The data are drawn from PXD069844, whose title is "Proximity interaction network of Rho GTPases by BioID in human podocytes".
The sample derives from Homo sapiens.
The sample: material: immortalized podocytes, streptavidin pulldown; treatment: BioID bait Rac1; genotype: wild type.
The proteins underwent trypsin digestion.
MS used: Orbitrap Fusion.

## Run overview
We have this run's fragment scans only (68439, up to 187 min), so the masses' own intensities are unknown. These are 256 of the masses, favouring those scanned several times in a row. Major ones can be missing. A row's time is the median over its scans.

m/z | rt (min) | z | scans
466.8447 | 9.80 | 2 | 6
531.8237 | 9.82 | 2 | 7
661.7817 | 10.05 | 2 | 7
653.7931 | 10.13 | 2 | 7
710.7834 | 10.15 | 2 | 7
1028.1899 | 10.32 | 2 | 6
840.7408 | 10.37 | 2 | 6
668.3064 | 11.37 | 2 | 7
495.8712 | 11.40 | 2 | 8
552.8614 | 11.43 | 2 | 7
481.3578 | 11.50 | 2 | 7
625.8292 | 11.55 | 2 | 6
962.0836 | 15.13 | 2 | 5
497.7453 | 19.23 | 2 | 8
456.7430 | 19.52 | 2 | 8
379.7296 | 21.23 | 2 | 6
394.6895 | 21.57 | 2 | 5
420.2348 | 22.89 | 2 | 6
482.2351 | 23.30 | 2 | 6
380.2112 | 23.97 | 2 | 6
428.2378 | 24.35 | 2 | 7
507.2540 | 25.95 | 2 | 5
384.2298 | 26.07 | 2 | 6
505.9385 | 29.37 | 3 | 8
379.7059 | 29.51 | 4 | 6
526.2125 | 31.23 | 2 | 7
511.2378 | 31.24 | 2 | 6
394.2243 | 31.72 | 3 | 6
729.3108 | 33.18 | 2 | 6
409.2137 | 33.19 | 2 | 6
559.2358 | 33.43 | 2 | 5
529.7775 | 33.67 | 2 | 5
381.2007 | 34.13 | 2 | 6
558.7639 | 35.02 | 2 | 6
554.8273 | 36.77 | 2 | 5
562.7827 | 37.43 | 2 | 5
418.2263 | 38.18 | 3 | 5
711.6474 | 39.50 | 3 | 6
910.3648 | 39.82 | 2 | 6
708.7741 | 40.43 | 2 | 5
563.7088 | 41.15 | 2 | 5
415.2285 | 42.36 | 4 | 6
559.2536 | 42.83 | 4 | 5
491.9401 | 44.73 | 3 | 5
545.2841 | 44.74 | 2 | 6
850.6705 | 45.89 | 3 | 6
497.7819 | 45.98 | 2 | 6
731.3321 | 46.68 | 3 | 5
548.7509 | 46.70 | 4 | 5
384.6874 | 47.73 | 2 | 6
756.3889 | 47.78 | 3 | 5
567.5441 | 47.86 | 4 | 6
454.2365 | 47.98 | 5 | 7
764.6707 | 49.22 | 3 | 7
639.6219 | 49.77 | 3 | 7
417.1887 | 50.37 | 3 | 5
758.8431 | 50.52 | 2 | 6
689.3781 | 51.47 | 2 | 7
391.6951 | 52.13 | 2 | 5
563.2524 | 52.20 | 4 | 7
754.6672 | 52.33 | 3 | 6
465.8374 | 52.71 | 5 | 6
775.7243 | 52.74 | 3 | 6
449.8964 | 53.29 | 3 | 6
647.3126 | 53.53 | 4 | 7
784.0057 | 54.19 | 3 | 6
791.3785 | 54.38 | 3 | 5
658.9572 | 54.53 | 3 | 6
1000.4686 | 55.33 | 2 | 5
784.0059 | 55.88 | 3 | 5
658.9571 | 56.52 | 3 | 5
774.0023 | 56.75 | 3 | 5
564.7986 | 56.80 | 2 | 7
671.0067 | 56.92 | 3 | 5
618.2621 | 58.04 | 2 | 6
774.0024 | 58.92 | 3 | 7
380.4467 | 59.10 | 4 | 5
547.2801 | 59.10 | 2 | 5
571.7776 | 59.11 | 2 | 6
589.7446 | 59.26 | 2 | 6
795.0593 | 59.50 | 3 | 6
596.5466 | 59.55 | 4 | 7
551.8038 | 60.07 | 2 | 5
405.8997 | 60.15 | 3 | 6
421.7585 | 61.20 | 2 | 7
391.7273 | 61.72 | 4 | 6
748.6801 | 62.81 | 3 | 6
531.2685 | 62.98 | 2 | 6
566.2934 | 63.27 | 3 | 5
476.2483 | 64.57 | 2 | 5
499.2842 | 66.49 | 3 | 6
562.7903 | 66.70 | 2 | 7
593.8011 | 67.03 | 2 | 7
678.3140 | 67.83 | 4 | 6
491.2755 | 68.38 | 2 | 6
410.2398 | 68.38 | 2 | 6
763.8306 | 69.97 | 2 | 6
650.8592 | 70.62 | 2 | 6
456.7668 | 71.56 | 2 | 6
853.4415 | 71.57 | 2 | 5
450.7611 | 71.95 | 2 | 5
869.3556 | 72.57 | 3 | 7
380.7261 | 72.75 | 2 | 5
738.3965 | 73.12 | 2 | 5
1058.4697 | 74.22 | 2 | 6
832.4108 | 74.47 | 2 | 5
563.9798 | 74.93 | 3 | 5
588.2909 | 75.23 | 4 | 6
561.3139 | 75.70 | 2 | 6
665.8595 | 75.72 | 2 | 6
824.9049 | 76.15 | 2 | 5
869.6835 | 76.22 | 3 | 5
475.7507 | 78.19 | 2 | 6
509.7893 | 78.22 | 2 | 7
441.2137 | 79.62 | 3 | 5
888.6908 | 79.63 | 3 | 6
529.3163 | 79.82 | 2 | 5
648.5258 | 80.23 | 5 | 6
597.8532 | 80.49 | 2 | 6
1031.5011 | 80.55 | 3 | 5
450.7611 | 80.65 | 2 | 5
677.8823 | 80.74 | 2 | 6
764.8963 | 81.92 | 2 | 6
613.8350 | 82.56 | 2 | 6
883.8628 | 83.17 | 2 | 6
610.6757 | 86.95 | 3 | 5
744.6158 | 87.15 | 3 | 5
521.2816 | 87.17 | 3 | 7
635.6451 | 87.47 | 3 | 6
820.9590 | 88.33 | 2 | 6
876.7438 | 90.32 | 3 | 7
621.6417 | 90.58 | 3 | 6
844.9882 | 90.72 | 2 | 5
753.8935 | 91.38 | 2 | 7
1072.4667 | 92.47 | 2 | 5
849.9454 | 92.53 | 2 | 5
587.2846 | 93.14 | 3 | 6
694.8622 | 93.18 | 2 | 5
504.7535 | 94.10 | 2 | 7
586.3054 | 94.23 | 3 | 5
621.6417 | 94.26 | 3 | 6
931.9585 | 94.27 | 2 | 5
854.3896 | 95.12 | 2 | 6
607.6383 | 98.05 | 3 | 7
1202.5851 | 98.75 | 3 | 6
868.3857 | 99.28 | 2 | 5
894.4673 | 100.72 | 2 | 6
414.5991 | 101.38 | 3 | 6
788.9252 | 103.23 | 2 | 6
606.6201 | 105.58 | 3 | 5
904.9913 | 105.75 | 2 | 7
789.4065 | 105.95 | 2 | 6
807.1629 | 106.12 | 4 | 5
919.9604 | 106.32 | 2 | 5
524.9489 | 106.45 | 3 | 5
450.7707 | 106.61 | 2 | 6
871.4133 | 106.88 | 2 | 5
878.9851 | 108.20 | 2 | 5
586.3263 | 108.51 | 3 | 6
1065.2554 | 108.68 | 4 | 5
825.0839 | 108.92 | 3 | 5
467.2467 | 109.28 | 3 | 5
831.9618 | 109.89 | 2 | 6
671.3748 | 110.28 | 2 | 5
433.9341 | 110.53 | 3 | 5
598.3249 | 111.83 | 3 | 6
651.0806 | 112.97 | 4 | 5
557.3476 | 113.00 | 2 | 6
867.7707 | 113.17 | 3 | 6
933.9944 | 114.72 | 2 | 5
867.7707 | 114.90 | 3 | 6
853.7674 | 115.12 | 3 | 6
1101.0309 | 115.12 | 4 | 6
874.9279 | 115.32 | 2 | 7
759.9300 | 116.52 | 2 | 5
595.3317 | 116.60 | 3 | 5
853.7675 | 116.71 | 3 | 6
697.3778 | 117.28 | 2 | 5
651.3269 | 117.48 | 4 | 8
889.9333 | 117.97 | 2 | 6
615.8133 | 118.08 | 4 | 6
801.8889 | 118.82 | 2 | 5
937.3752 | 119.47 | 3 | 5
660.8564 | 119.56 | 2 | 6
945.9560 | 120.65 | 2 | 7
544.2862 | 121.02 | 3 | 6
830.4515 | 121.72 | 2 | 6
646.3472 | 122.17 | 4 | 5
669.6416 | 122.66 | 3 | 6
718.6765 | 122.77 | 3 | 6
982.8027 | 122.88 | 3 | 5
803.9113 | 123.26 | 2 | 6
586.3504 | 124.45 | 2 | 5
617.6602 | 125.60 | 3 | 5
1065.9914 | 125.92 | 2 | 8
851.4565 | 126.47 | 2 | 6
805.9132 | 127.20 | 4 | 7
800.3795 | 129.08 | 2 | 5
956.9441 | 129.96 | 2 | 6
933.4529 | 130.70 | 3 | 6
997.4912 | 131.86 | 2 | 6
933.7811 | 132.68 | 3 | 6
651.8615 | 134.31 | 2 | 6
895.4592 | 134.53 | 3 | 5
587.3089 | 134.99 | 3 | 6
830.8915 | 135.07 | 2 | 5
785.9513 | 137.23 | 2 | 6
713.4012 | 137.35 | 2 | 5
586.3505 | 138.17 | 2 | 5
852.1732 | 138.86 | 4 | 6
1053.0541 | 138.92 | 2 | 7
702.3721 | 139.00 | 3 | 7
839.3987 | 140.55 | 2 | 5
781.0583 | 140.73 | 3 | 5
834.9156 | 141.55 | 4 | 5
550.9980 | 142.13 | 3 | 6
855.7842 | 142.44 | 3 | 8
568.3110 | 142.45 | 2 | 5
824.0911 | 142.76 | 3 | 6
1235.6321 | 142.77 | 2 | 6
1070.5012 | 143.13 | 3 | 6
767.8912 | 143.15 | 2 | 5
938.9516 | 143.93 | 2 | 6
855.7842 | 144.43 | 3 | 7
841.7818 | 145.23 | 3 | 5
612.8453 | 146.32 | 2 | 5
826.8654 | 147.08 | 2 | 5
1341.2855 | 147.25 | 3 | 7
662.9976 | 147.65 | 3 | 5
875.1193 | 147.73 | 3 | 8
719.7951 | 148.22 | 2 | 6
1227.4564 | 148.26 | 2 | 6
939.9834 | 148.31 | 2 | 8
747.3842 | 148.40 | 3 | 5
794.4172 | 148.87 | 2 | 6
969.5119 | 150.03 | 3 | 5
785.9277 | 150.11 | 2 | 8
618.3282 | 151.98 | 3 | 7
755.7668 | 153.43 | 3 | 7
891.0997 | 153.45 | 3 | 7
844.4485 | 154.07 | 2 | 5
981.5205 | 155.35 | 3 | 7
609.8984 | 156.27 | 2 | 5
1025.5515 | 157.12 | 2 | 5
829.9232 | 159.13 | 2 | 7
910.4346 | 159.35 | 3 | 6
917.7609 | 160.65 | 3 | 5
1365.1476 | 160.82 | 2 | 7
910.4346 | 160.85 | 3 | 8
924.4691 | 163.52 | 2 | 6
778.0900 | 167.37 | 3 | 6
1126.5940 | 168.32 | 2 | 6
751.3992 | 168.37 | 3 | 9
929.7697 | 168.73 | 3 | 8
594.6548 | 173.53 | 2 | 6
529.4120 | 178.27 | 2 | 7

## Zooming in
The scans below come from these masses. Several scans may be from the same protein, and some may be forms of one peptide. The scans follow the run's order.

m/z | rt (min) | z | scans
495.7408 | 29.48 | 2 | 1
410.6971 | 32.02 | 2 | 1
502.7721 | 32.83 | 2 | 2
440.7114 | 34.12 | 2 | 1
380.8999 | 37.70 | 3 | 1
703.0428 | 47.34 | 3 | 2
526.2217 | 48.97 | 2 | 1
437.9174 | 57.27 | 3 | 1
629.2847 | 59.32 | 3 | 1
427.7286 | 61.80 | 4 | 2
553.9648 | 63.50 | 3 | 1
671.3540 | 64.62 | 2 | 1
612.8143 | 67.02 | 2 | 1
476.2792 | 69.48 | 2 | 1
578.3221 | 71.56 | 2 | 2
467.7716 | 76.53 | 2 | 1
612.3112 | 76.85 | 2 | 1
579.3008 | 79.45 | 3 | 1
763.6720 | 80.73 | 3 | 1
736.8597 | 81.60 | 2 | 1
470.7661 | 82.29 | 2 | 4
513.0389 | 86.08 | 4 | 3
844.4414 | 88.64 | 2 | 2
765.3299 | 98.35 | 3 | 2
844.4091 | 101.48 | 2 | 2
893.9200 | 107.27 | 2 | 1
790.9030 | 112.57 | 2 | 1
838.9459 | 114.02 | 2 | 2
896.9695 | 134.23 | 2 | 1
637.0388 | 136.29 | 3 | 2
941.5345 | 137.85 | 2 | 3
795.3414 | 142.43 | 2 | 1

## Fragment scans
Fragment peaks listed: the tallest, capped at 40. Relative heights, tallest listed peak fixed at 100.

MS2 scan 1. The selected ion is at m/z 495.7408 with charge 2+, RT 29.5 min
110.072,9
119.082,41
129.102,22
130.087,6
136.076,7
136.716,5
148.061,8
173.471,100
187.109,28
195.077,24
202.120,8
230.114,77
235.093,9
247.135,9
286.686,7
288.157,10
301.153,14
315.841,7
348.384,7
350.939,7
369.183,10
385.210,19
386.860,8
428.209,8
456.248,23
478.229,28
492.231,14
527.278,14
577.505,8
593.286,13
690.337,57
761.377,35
Possible sequences:
* TQAPTK[Carboxymethyl]ASE	moderate
Protein: Large ribosomal subunit protein eL29 (RPL29, P47914), if the peptide is right
Fragment assignments: 148.061: y1, 235.093: y2, 492.231: y4, 593.286: y5, 690.337: y6, 761.377: y7, 230.114: b2, 301.153: b3, 202.120: a2, 385.210: int. PTK[Carboxymethyl], 456.248: int. APTK[Carboxymethyl]

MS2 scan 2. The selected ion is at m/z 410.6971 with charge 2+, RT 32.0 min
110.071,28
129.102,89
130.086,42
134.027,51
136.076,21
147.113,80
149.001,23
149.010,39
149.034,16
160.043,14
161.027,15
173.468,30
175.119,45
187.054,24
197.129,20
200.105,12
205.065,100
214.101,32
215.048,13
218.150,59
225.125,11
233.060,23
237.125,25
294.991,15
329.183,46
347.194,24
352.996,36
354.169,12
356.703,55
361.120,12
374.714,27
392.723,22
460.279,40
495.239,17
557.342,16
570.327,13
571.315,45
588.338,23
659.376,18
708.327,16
Possible sequences:
* C[Carboxymethyl]AQIEAK	very high
Protein: Nucleosome assembly protein 1-like 1 (NAP1L1, P55209)
Fragment assignments: 147.113: y1, 218.150: y2, 347.194: y3, 460.279: y4, 588.338: y5, 659.376: y6, 233.060: b2, 361.120: b3, 129.102: y1-H2O, 130.086: y1-NH3, 329.183: y3-H2O, 570.327: y5-H2O, 571.315: y5-NH3, 215.048: b2-H2O, 134.027: a1, 205.065: a2, 200.105: int. AQ

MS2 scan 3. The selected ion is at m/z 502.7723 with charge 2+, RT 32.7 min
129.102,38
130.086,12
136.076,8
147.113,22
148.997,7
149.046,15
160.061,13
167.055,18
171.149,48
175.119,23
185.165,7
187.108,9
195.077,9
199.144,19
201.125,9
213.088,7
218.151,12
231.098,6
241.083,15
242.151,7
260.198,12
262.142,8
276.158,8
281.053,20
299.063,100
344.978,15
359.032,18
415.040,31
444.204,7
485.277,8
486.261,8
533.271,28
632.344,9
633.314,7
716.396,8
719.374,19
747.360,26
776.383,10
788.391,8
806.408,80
Possible sequences:
* VVSSVSSSPR	very high
Protein: Lysine-specific demethylase 5A (KDM5A, P29375)
Fragment assignments: 175.119: y1, 533.271: y5, 632.344: y6, 719.374: y7, 806.408: y8, 199.144: b2, 788.391: y8-H2O, 171.149: a2

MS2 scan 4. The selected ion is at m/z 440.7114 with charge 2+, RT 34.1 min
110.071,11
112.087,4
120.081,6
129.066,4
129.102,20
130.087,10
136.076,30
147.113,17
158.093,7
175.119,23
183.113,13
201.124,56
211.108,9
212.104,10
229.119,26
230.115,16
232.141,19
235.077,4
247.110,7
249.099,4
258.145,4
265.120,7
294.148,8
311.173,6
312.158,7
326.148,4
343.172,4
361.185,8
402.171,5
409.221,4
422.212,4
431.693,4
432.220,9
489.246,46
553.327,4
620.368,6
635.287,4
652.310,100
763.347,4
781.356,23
Possible sequences:
* VEYGAEGR	very high
Protein: Fibroblast growth factor receptor-like 1 (FGFRL1, Q8N441)
Fragment assignments: 175.119: y1, 232.141: y2, 361.185: y3, 432.220: y4, 489.246: y5, 652.310: y6, 781.356: y7, 229.119: b2, 158.093: y1-NH3, 343.172: y3-H2O, 635.287: y6-NH3, 763.347: y7-H2O, 211.108: b2-H2O, 201.124: a2, 129.066: int. GA, 112.087: Imm-R-NH3, 136.076: Imm-Y

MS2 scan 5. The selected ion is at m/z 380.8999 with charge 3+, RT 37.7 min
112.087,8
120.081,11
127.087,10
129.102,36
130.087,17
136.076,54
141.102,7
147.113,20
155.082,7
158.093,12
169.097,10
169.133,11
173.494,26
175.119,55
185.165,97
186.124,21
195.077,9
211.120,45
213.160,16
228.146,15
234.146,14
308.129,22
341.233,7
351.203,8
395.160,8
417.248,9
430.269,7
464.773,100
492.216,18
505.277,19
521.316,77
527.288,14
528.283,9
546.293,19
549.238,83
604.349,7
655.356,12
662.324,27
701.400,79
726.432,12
Possible sequences:
* VIARPVGSSVR	very high
Protein: Fibroblast growth factor receptor-like 1 (FGFRL1, Q8N441)
Fragment assignments: 175.119: y1, 505.277: y5, 604.349: y6, 701.400: y7, 351.203: y7++, 464.773: y9++, 521.316: y10++, 213.160: b2, 158.093: y1-NH3, 185.165: a2, 228.146: int. AR, 341.233: int. IAR, 527.288: int. PVGSSV, 112.087: Imm-R-NH3
Probably mixed in: VLGPSC[Carboxymethyl]K [z=2] - 147.113: y1, 308.129: y2, 395.160: y3, 492.216: y4, 549.238: y5, 662.324: y6

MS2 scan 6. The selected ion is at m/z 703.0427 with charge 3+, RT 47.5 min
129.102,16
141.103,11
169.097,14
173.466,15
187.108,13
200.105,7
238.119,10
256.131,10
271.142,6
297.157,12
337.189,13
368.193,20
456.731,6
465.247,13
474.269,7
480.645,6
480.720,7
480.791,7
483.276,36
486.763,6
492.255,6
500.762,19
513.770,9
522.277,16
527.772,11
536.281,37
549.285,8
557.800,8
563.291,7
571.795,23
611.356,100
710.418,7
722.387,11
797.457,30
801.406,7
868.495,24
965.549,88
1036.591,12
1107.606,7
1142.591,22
Possible sequences:
* AKDQTK[Carboxymethyl]AQAAAPASVPAQAPK	very low
* AK[Carboxymethyl]DQTKAQAAAPASVPAQAPK	very low
Protein: Large ribosomal subunit protein eL29 (RPL29, P47914), if the peptide is right
Fragment assignments (first sequence): 611.356: y6, 710.418: y7, 797.457: y8, 868.495: y9, 965.549: y10, 483.276: y10++, 1036.591: y11, 1107.606: y12, 801.406: b7, 465.247: b8++, 500.762: b9++, 536.281: b10++, 1142.591: b11, 571.795: b11++, 129.102: y1-H2O, 474.269: y10-H2O++, 297.157: b3-H2O, 456.731: b8-NH3++, 492.255: b9-NH3++, 527.772: b10-NH3++, 563.291: b11-NH3++, 141.103: int. AP-CO, 169.097: int. AP, 187.108: int. SV, 200.105: int. AQ, 238.119: int. PAS-H2O, 256.131: int. PAS, 271.142: int. AQA, 368.193: int. PAQA

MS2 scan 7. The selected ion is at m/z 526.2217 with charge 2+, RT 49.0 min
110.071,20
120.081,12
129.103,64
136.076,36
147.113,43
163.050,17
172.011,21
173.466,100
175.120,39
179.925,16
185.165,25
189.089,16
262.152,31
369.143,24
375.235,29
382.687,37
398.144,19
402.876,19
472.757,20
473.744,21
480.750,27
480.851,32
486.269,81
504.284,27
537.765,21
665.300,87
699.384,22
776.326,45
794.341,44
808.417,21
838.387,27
Possible sequences:
* EGAEC[Carboxymethyl]ELSR	very high
Protein: Stromal interaction molecule 2 (STIM2, Q9P246)
Fragment assignments: 175.120: y1, 262.152: y2, 375.235: y3, 504.284: y4, 665.300: y5, 794.341: y6, 486.269: y4-H2O, 776.326: y6-H2O, 369.143: b4-H2O

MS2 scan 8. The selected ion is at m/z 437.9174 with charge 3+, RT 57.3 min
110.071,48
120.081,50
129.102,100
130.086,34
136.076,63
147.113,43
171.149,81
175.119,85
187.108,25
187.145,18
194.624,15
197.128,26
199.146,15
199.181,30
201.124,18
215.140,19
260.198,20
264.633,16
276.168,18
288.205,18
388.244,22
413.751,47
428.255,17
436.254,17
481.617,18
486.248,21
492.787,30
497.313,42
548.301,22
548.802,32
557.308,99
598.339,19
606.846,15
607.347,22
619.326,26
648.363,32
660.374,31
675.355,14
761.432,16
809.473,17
Possible sequences:
* VVEGTPLIDGRR	very high
Protein: Delta(14)-sterol reductase LBR (LBR, Q14739)
Fragment assignments: 175.119: y1, 388.244: y3, 194.624: y3++, 413.751: y7++, 492.787: y9++, 557.308: y10++, 606.846: y11++, 199.146: b2, 486.248: b5, 809.473: b8, 598.339: y5-H2O, 548.301: y10-H2O++, 548.802: y10-NH3++, 171.149: a2, 607.347: y11++ isotope

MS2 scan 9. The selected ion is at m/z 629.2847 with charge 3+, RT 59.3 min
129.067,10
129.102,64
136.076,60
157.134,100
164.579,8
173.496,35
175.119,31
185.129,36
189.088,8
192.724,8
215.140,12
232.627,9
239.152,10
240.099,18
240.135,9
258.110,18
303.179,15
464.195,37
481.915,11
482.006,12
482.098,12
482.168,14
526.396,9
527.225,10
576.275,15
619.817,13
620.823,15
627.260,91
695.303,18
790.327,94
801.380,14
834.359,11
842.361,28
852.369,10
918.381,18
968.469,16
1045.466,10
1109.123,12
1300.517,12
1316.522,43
Possible sequences:
* ALEQKPDDAQYYC[Carboxymethyl]QR	very high
Protein: Protein SGT1 homolog (SUGT1, Q9Y2Z0)
Fragment assignments: 175.119: y1, 303.179: y2, 464.195: y3, 627.260: y4, 790.327: y5, 918.381: y6, 1316.522: y10, 185.129: b2, 968.469: b9, 842.361: y13-H2O++, 157.134: a2, 240.099: int. EQ-H2O, 258.110: int. EQ, 136.076: Imm-Y

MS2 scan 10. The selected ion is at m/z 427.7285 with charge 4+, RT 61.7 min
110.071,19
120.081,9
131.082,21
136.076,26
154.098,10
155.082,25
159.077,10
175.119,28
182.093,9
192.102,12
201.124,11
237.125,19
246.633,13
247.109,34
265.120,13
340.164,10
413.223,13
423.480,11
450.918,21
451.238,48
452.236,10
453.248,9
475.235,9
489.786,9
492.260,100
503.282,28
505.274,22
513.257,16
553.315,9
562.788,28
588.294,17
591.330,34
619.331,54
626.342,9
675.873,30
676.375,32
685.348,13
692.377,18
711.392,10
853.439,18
Possible sequences:
* QASALIDRPAPHFER	very high
Protein: Protein 4.1 (EPB41, P11171)
Fragment assignments: 175.119: y1, 451.238: y3, 588.294: y4, 685.348: y5, 853.439: y7, 505.274: y8++, 562.788: y9++, 619.331: y10++, 413.223: y10+++, 675.873: y11++, 450.918: y11+++, 711.392: y12++, 182.093: b2-H2O, 340.164: b4-H2O, 453.248: b5-H2O, 503.282: b10-H2O++, 423.480: parent-NH3++++, 131.082: int. AS-CO, 159.077: int. AS, 110.071: Imm-H, 120.081: Imm-F, 676.375: y11++ isotope

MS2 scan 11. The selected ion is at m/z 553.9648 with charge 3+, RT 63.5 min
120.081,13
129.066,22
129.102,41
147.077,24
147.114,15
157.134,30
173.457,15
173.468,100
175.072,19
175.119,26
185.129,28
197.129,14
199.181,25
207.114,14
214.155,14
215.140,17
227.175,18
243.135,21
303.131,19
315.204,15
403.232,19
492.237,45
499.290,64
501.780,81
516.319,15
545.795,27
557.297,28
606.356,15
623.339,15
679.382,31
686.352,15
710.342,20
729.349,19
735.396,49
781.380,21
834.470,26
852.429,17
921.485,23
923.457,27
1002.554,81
Possible sequences:
* SSQLLEPAVEETTKK	very high
Protein: Protein ELYS (AHCTF1, Q8WYP5)
Fragment assignments: 147.114: y1, 606.356: y5, 735.396: y6, 834.470: y7, 1002.554: y9, 501.780: y9++, 679.382: y12++, 175.072: b2, 303.131: b3, 129.102: y1-H2O, 557.297: y10-H2O++, 147.077: a2

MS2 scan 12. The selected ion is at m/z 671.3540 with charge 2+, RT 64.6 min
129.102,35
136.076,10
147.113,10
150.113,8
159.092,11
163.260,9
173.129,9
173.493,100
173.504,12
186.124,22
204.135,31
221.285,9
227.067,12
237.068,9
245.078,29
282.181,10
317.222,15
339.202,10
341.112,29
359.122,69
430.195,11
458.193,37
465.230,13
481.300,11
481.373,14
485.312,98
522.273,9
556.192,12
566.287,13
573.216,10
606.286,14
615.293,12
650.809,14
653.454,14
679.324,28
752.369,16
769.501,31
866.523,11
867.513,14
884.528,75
Possible sequences:
* [Formyl]-SENVDVGKPALGK	high
Protein: Protein ELYS (AHCTF1, Q8WYP5)
Fragment assignments: 147.113: y1, 204.135: y2, 317.222: y3, 485.312: y5, 769.501: y8, 884.528: y9, 245.078: b2, 359.122: b3, 458.193: b4, 573.216: b5, 129.102: y1-H2O, 186.124: y2-H2O, 866.523: y9-H2O, 867.513: y9-NH3, 227.067: b2-H2O, 341.112: b3-H2O, 556.192: b5-NH3, 430.195: a4, 282.181: int. PAL, 339.202: int. PALG

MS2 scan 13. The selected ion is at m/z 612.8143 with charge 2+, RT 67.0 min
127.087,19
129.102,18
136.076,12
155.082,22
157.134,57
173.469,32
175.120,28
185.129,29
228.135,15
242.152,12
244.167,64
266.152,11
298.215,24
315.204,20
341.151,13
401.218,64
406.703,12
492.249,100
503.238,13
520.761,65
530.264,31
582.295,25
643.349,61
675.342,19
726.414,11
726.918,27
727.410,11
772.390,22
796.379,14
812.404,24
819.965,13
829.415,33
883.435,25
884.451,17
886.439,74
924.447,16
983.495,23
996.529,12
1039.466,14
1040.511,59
Possible sequences:
* ALGPGGELEPER	very high
Protein: Vacuolar ATPase assembly protein VMA12 (VMA12, Q8N511)
Fragment assignments: 175.120: y1, 401.218: y3, 530.264: y4, 643.349: y5, 772.390: y6, 829.415: y7, 886.439: y8, 983.495: y9, 492.249: y9++, 1040.511: y10, 520.761: y10++, 185.129: b2, 242.152: b3, 582.295: b7, 406.703: y7-NH3++, 157.134: a2, 127.087: int. GP-CO, 155.082: int. GP, 341.151: int. PGGE

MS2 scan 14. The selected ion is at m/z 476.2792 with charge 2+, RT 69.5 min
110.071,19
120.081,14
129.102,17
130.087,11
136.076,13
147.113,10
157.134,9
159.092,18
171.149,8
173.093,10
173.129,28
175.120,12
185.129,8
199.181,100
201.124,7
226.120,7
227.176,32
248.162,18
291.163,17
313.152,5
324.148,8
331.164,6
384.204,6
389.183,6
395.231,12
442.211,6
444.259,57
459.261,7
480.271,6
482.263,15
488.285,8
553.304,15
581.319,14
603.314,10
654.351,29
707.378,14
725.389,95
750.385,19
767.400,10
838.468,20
Possible sequences:
* LLATASFTK	very high
Protein: Protein ELYS (AHCTF1, Q8WYP5)
Fragment assignments: 147.113: y1, 248.162: y2, 395.231: y3, 482.263: y4, 553.304: y5, 654.351: y6, 725.389: y7, 838.468: y8, 227.176: b2, 129.102: y1-H2O, 130.087: y1-NH3, 707.378: y7-H2O, 199.181: a2, 157.134: int. LA-CO, 173.093: int. AT, 185.129: int. LA, 331.164: int. ATAS, 120.081: Imm-F

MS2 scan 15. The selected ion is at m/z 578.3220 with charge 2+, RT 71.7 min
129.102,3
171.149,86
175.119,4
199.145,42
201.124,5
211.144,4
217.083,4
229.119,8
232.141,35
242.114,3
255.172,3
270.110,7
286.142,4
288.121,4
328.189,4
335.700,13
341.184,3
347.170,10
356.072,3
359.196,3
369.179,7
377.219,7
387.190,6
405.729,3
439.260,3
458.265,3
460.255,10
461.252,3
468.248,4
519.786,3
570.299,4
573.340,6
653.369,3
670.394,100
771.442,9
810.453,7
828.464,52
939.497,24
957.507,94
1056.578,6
Against scan 8, the neutral mass is about 156.10 Da lighter. Recurring here: scan 8's b2 and y1. Shifted by that mass, divided by the ion's charge: scan 8's y3 to 232.141 (y2 here), y7++ to 335.700 (y6++ here).
Possible sequences:
* VVEGTPLIDGR	very high
Protein: Delta(14)-sterol reductase LBR (LBR, Q14739)
Fragment assignments: 175.119: y1, 232.141: y2, 347.170: y3, 460.255: y4, 573.340: y5, 670.394: y6, 335.700: y6++, 771.442: y7, 828.464: y8, 957.507: y9, 1056.578: y10, 199.145: b2, 328.189: b3, 653.369: y6-NH3, 377.219: y7-H2O++, 810.453: y8-H2O, 405.729: y8-H2O++, 939.497: y9-H2O, 519.786: y10-H2O++, 468.248: b5-H2O, 171.149: a2, 201.124: int. VE-CO, 211.144: int. PL, 229.119: int. VE, 270.110: int. EGT-H2O, 286.142: int. VEG, 288.121: int. EGT, 387.190: int. VEGT, 439.260: int. PLID

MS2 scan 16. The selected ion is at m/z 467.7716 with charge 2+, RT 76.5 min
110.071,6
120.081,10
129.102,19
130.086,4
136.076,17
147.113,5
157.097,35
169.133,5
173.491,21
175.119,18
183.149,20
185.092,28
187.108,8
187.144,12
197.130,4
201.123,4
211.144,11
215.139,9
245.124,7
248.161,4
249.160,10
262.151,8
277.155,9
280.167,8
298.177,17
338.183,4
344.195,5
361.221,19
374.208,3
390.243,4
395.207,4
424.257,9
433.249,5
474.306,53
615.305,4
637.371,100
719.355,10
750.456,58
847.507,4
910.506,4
Possible sequences:
* SPLYLVSR	very high
Protein: Protein ELYS (AHCTF1, Q8WYP5)
Fragment assignments: 175.119: y1, 262.151: y2, 361.221: y3, 474.306: y4, 637.371: y5, 750.456: y6, 847.507: y7, 424.257: y7++, 185.092: b2, 298.177: b3, 245.124: y2-NH3, 344.195: y3-NH3, 280.167: b3-H2O, 157.097: a2, 183.149: int. PL-CO, 187.108: int. VS, 211.144: int. PL, 249.160: int. LY-CO, 277.155: int. LY, 374.208: int. PLY, 390.243: int. LYL, 136.076: Imm-Y

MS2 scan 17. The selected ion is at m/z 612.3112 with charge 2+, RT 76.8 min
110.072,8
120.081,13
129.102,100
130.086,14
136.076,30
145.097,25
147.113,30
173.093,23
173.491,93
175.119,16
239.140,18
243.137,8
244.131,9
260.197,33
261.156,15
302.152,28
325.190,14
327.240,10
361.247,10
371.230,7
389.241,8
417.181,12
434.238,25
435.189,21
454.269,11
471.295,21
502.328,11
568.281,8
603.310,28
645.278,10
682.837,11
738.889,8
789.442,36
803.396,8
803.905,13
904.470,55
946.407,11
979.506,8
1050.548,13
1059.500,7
Possible sequences:
* [Formyl]-YKDGTELELK	high
Protein: Delta(14)-sterol reductase LBR (LBR, Q14739)
Fragment assignments: 147.113: y1, 260.197: y2, 389.241: y3, 502.328: y4, 789.442: y7, 904.470: y8, 435.189: b3, 129.102: y1-H2O, 130.086: y1-NH3, 371.230: y3-H2O, 302.152: b2-H2O, 417.181: b3-H2O, 946.407: b8-H2O, 1059.500: b9-H2O, 603.310: parent-H2O++, 136.076: Imm-Y

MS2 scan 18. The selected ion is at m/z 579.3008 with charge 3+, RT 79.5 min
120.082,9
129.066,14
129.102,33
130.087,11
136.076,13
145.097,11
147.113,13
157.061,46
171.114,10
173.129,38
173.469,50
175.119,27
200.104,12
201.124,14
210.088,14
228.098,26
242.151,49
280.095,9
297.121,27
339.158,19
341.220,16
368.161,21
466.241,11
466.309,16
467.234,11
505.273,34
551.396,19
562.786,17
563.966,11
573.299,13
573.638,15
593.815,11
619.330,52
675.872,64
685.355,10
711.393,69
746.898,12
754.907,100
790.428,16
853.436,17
Against scan 10, the neutral mass is about 28.00 Da heavier. Recurring here: that scan's y1, y5, y7, y8++, y9++, y10++, y11++ and y12++.
Possible sequences:
* [Formyl]-QASALIDRPAPHFER	high
Protein: Protein 4.1 (EPB41, P11171)
Fragment assignments: 175.119: y1, 685.355: y5, 853.436: y7, 505.273: y8++, 562.786: y9++, 619.330: y10++, 675.872: y11++, 711.393: y12++, 754.907: y13++, 790.428: y14++, 157.061: b1, 228.098: b2, 210.088: b2-H2O, 297.121: b3-H2O, 368.161: b4-H2O, 129.066: a1, 200.104: a2, 573.299: parent-H2O+++, 573.638: parent-NH3+++, 120.082: Imm-F

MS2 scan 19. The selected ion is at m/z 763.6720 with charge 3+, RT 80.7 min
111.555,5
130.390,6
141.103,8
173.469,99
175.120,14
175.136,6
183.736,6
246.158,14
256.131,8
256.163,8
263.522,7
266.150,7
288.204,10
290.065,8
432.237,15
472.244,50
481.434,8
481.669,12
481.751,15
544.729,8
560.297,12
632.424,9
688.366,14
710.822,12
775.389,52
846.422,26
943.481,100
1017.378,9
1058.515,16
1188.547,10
Possible sequences:
* ESLGPDSSSGGQEDPASQQWAR	high
Protein: Fibroblast growth factor receptor-like 1 (FGFRL1, Q8N441)
Fragment assignments: 175.120: y1, 246.158: y2, 432.237: y3, 560.297: y4, 775.389: y6, 846.422: y7, 943.481: y8, 472.244: y8++, 1058.515: y9, 256.131: int. PAS

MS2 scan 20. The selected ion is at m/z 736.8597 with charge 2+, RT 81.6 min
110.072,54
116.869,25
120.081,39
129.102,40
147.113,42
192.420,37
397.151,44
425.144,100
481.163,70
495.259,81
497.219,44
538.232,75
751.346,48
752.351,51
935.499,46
Possible sequences:
* [Formyl]-GDSHLNVQVSNFK	very low
* GDS[Formyl]HLNVQVSNFK	very low
Protein: Protein LYRIC (MTDH, Q86UE4), if the peptide is right
Fragment assignments (first sequence): 147.113: y1, 495.259: y4, 935.499: y8, 425.144: b4, 538.232: b5, 751.346: b7, 129.102: y1-H2O, 397.151: a4, 110.072: Imm-H, 120.081: Imm-F

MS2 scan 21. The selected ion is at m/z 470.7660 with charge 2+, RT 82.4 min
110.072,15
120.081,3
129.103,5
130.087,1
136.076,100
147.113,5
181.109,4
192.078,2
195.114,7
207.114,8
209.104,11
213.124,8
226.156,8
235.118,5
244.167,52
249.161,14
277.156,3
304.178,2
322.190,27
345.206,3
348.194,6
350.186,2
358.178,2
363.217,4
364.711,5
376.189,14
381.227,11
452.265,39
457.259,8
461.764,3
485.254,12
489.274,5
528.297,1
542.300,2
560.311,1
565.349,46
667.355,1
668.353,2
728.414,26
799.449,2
Possible sequences:
* [Formyl]-LAYIAHPK	high
Protein: Large ribosomal subunit protein eL29 (RPL29, P47914)
Fragment assignments: 147.113: y1, 244.167: y2, 381.227: y3, 452.265: y4, 565.349: y5, 728.414: y6, 364.711: y6++, 799.449: y7, 213.124: b2, 376.189: b3, 489.274: b4, 560.311: b5, 129.103: y1-H2O, 130.087: y1-NH3, 226.156: y2-H2O, 363.217: y3-H2O, 195.114: b2-H2O, 358.178: b3-H2O, 542.300: b5-H2O, 348.194: a3, 461.764: parent-H2O++, 181.109: int. AH-CO, 209.104: int. AH, 249.161: int. YI-CO, 277.156: int. YI, 322.190: int. IAH, 485.254: int. YIAH, 110.072: Imm-H, 136.076: Imm-Y

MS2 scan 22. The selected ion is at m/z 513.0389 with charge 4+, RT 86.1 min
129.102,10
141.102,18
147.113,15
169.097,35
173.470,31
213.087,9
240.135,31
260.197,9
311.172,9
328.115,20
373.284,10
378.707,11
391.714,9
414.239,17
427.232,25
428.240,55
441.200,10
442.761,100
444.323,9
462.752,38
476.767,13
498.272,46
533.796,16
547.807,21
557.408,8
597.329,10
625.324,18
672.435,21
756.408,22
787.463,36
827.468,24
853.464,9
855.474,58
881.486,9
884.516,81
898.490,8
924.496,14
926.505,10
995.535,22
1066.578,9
Possible sequences:
* KREEAAAVPAAAPDDLALLK	very high
Protein: Protein LYRIC (MTDH, Q86UE4)
Fragment assignments: 147.113: y1, 260.197: y2, 373.284: y3, 444.323: y4, 557.408: y5, 672.435: y6, 787.463: y7, 884.516: y8, 442.761: y8++, 756.408: b7, 378.707: b7++, 855.474: b8, 428.240: b8++, 476.767: b9++, 547.807: b11++, 597.329: b18+++, 129.102: y1-H2O, 141.102: int. PA-CO, 169.097: int. PA, 213.087: int. PD, 240.135: int. PAA, 311.172: int. PAAA, 328.115: int. PDD, 441.200: int. PDDL, 625.324: int. PDDLAL

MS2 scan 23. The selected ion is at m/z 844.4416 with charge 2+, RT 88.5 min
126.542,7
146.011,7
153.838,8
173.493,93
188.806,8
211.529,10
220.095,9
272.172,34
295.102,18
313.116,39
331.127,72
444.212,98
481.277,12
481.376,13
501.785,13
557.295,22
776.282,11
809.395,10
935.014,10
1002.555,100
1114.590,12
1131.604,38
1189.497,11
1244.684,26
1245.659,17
Possible sequences:
* [Formyl]-SSQLLEPAVEETTKK	very low
Protein: Protein ELYS (AHCTF1, Q8WYP5), if the peptide is right
Fragment assignments: 1002.555: y9, 501.785: y9++, 1131.604: y10, 1244.684: y11, 331.127: b3, 444.212: b4, 557.295: b5, 313.116: b3-H2O

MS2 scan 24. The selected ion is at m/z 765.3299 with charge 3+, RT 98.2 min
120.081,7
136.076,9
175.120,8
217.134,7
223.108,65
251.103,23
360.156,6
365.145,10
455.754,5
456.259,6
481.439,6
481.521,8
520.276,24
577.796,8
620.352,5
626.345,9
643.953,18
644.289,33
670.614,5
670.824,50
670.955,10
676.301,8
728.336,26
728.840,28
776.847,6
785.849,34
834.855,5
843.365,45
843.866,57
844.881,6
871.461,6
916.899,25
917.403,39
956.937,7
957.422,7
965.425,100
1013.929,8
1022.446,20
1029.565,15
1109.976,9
Possible sequences:
* SYNPFDDDGEDEGARPAPWR	very high
Protein: Synaptosomal-associated protein 29 (SNAP29, O95721)
Fragment assignments: 175.120: y1, 626.345: y5, 455.754: y8++, 520.276: y9++, 577.796: y10++, 670.824: y12++, 728.336: y13++, 785.849: y14++, 843.365: y15++, 916.899: y16++, 965.425: y17++, 643.953: y17+++, 1022.446: y18++, 251.103: b2, 365.145: b3, 776.847: y14-H2O++, 834.855: y15-NH3++, 1013.929: y18-NH3++, 223.108: a2, 360.156: int. PFD, 120.081: Imm-F, 136.076: Imm-Y, 644.289: y17+++ isotope, 728.840: y13++ isotope, 843.866: y15++ isotope, 917.403: y16++ isotope

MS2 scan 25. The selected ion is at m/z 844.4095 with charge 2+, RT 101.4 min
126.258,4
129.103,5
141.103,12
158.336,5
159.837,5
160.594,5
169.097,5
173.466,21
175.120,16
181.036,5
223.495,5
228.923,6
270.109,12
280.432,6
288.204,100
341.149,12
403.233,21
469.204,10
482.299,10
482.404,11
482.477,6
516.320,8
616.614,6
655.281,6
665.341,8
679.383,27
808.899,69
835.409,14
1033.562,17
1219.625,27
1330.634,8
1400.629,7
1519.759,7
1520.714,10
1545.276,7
Possible sequences:
* APGDQGEK[Biotin]YIDLR	high
Protein: Cell surface glycoprotein MUC18 (MCAM, P43121)
Fragment assignments: 175.120: y1, 288.204: y2, 403.233: y3, 516.320: y4, 679.383: y5, 1033.562: y6, 1219.625: y8, 808.899: y12++, 169.097: b2, 341.149: b4, 469.204: b5, 655.281: b7, 1400.629: b11, 665.341: y9-H2O++, 141.103: a2, 835.409: parent-H2O++, 270.109: int. PGD

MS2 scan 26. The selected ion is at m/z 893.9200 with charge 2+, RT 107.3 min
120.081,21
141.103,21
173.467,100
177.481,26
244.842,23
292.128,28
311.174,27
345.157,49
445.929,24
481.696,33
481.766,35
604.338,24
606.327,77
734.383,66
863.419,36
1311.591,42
Possible sequences:
* GFSAISC[Carboxymethyl]TVEGAPASFGK	high
Protein: Multivesicular body subunit 12A (MVB12A, Q96EY5)
Fragment assignments: 606.327: y6, 734.383: y8, 863.419: y9, 1311.591: y13, 292.128: b3, 345.157: b4-H2O, 120.081: Imm-F

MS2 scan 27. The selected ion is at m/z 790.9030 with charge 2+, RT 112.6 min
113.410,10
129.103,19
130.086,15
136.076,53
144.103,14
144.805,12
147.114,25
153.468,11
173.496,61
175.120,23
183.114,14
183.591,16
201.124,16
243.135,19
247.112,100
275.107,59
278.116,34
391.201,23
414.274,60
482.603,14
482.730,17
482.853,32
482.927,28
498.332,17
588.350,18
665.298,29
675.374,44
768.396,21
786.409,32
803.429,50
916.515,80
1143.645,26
Possible sequences:
* C[Carboxymethyl]IYNLLQSSSPAVK	very high
Protein: Coatomer subunit beta (COPB1, P53618)
Fragment assignments: 147.114: y1, 414.274: y4, 675.374: y7, 803.429: y8, 916.515: y9, 1143.645: y11, 275.107: b2, 665.298: b5, 129.103: y1-H2O, 130.086: y1-NH3, 786.409: y8-NH3, 247.112: a2, 278.116: int. YN, 391.201: int. IYN, 136.076: Imm-Y

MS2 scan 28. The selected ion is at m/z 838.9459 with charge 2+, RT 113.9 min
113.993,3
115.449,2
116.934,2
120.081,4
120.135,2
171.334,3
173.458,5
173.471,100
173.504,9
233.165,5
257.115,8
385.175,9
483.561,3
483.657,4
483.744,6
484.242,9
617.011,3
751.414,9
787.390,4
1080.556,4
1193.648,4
Possible sequences:
* [Formyl]-VEQVLSLEPQHELK	very low
Protein: Vesicle-associated membrane protein-associated protein B/C (VAPB, O95292), if the peptide is right
Fragment assignments: 751.414: y6, 1193.648: y10, 257.115: b2, 385.175: b3, 484.242: b4

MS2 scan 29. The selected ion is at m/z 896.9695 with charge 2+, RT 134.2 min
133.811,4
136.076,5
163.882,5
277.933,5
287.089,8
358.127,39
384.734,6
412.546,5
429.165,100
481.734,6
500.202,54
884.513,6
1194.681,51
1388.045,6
Possible sequences:
* [Formyl]-EEAAAVPAAAPDDLALLK	low
Protein: Protein LYRIC (MTDH, Q86UE4), if the peptide is right
Fragment assignments: 884.513: y8, 1194.681: y12, 287.089: b2, 358.127: b3, 429.165: b4, 500.202: b5

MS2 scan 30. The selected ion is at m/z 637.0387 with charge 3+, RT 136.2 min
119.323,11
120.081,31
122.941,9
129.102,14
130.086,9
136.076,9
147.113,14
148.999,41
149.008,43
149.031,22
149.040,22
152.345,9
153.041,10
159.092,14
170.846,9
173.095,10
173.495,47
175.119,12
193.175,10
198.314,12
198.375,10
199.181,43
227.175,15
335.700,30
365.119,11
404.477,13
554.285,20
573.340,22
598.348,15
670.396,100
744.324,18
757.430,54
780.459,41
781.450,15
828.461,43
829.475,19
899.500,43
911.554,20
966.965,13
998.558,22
Possible sequences:
* IIIEELSLVAASPTLSPR	very high
Protein: Serine/threonine-protein kinase N2 (PKN2, Q16513)
Fragment assignments: 175.119: y1, 573.340: y5, 670.396: y6, 335.700: y6++, 757.430: y7, 828.461: y8, 899.500: y9, 998.558: y10, 227.175: b2, 598.348: b5, 911.554: b8, 780.459: b7-H2O, 199.181: a2

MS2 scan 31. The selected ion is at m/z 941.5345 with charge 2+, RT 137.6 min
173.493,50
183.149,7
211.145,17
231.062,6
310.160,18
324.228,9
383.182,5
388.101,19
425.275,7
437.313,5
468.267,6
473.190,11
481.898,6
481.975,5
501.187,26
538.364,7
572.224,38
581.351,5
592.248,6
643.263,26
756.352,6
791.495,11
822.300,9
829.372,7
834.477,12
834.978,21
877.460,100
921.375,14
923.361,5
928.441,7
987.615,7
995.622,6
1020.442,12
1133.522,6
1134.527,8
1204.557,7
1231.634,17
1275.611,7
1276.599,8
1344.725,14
Possible sequences:
* LTPLILK[Biotin]PFGNSISR	low
Protein: Delta(14)-sterol reductase LBR (LBR, Q14739), if the peptide is right
Fragment assignments: 877.460: y8, 1231.634: y9, 1344.725: y10, 834.477: y13++, 425.275: b4, 538.364: b5, 987.615: b7-H2O, 324.228: int. PLI, 437.313: int. PLIL, 581.351: int. ILK[Biotin], 791.495: int. PLILK[Biotin], 834.978: y13++ isotope

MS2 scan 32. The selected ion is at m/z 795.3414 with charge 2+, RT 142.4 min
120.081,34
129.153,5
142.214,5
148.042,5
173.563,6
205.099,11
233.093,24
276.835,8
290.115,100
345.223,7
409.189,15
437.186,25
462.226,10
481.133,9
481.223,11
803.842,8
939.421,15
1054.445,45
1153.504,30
Possible sequences:
* [Formyl]-GFGFVDFNSEEDAK	low
Protein: Nucleolin (NCL, P19338), if the peptide is right
Fragment assignments: 462.226: y4, 939.421: y8, 1054.445: y9, 1153.504: y10, 233.093: b2, 290.115: b3, 437.186: b4, 205.099: a2, 409.189: a4, 120.081: Imm-F

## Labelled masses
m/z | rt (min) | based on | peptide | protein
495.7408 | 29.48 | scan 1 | TQAPTK[Carboxymethyl]ASE (uncertain) | RPL29, if the peptide is right
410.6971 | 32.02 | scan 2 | C[Carboxymethyl]AQIEAK | NAP1L1
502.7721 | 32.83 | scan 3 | VVSSVSSSPR | KDM5A
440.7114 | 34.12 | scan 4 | VEYGAEGR | FGFRL1
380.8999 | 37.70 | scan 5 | VIARPVGSSVR | FGFRL1
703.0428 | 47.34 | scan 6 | AKDQTK[Carboxymethyl]AQAAAPASVPAQAPK (only a guess) | RPL29, if the peptide is right
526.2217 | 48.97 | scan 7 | EGAEC[Carboxymethyl]ELSR | STIM2
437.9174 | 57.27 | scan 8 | VVEGTPLIDGRR | LBR
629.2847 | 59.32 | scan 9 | ALEQKPDDAQYYC[Carboxymethyl]QR | SUGT1
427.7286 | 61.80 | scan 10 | QASALIDRPAPHFER | EPB41
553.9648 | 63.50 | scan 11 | SSQLLEPAVEETTKK | AHCTF1
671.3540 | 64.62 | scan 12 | [Formyl]-SENVDVGKPALGK | AHCTF1
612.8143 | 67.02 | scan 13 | ALGPGGELEPER | VMA12
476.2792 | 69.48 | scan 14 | LLATASFTK | AHCTF1
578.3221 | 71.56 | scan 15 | VVEGTPLIDGR | LBR
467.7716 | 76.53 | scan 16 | SPLYLVSR | AHCTF1
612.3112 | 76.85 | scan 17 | [Formyl]-YKDGTELELK | LBR
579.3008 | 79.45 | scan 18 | [Formyl]-QASALIDRPAPHFER | EPB41
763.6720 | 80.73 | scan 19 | ESLGPDSSSGGQEDPASQQWAR | FGFRL1
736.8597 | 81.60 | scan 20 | [Formyl]-GDSHLNVQVSNFK (only a guess) | MTDH, if the peptide is right
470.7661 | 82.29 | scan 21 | [Formyl]-LAYIAHPK | RPL29
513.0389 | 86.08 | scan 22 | KREEAAAVPAAAPDDLALLK | MTDH
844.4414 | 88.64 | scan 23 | [Formyl]-SSQLLEPAVEETTKK (only a guess) | AHCTF1, if the peptide is right
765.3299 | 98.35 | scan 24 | SYNPFDDDGEDEGARPAPWR | SNAP29
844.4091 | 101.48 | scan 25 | APGDQGEK[Biotin]YIDLR | MCAM
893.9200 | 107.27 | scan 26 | GFSAISC[Carboxymethyl]TVEGAPASFGK | MVB12A
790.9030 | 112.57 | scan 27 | C[Carboxymethyl]IYNLLQSSSPAVK | COPB1
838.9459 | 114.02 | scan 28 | [Formyl]-VEQVLSLEPQHELK (only a guess) | VAPB, if the peptide is right
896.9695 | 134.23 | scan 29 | [Formyl]-EEAAAVPAAAPDDLALLK (only a guess) | MTDH, if the peptide is right
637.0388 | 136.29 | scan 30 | IIIEELSLVAASPTLSPR | PKN2
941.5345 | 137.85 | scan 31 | LTPLILK[Biotin]PFGNSISR (only a guess) | LBR, if the peptide is right
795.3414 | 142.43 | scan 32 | [Formyl]-GFGFVDFNSEEDAK (only a guess) | NCL, if the peptide is right

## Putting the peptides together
- Scans 4, 5 and 19: 3 peptides of Fibroblast growth factor receptor-like 1 (FGFRL1, Q8N441). These scans cover residues 125-146, 159-169 and 284-291 of its 504 residues.
- Scans 8, 15 and 17: 3 peptides of Delta(14)-sterol reductase LBR (LBR, Q14739). These scans cover residues 41-50 and 280-291 of its 615 residues. Scan 31 may belong here too.
- Scans 11, 12, 14 and 16: 4 peptides of Protein ELYS (AHCTF1, Q8WYP5). These scans cover residues 1142-1149, 1846-1860, 2017-2029 and 2084-2092 of its 2266 residues. Scan 23 may belong here too.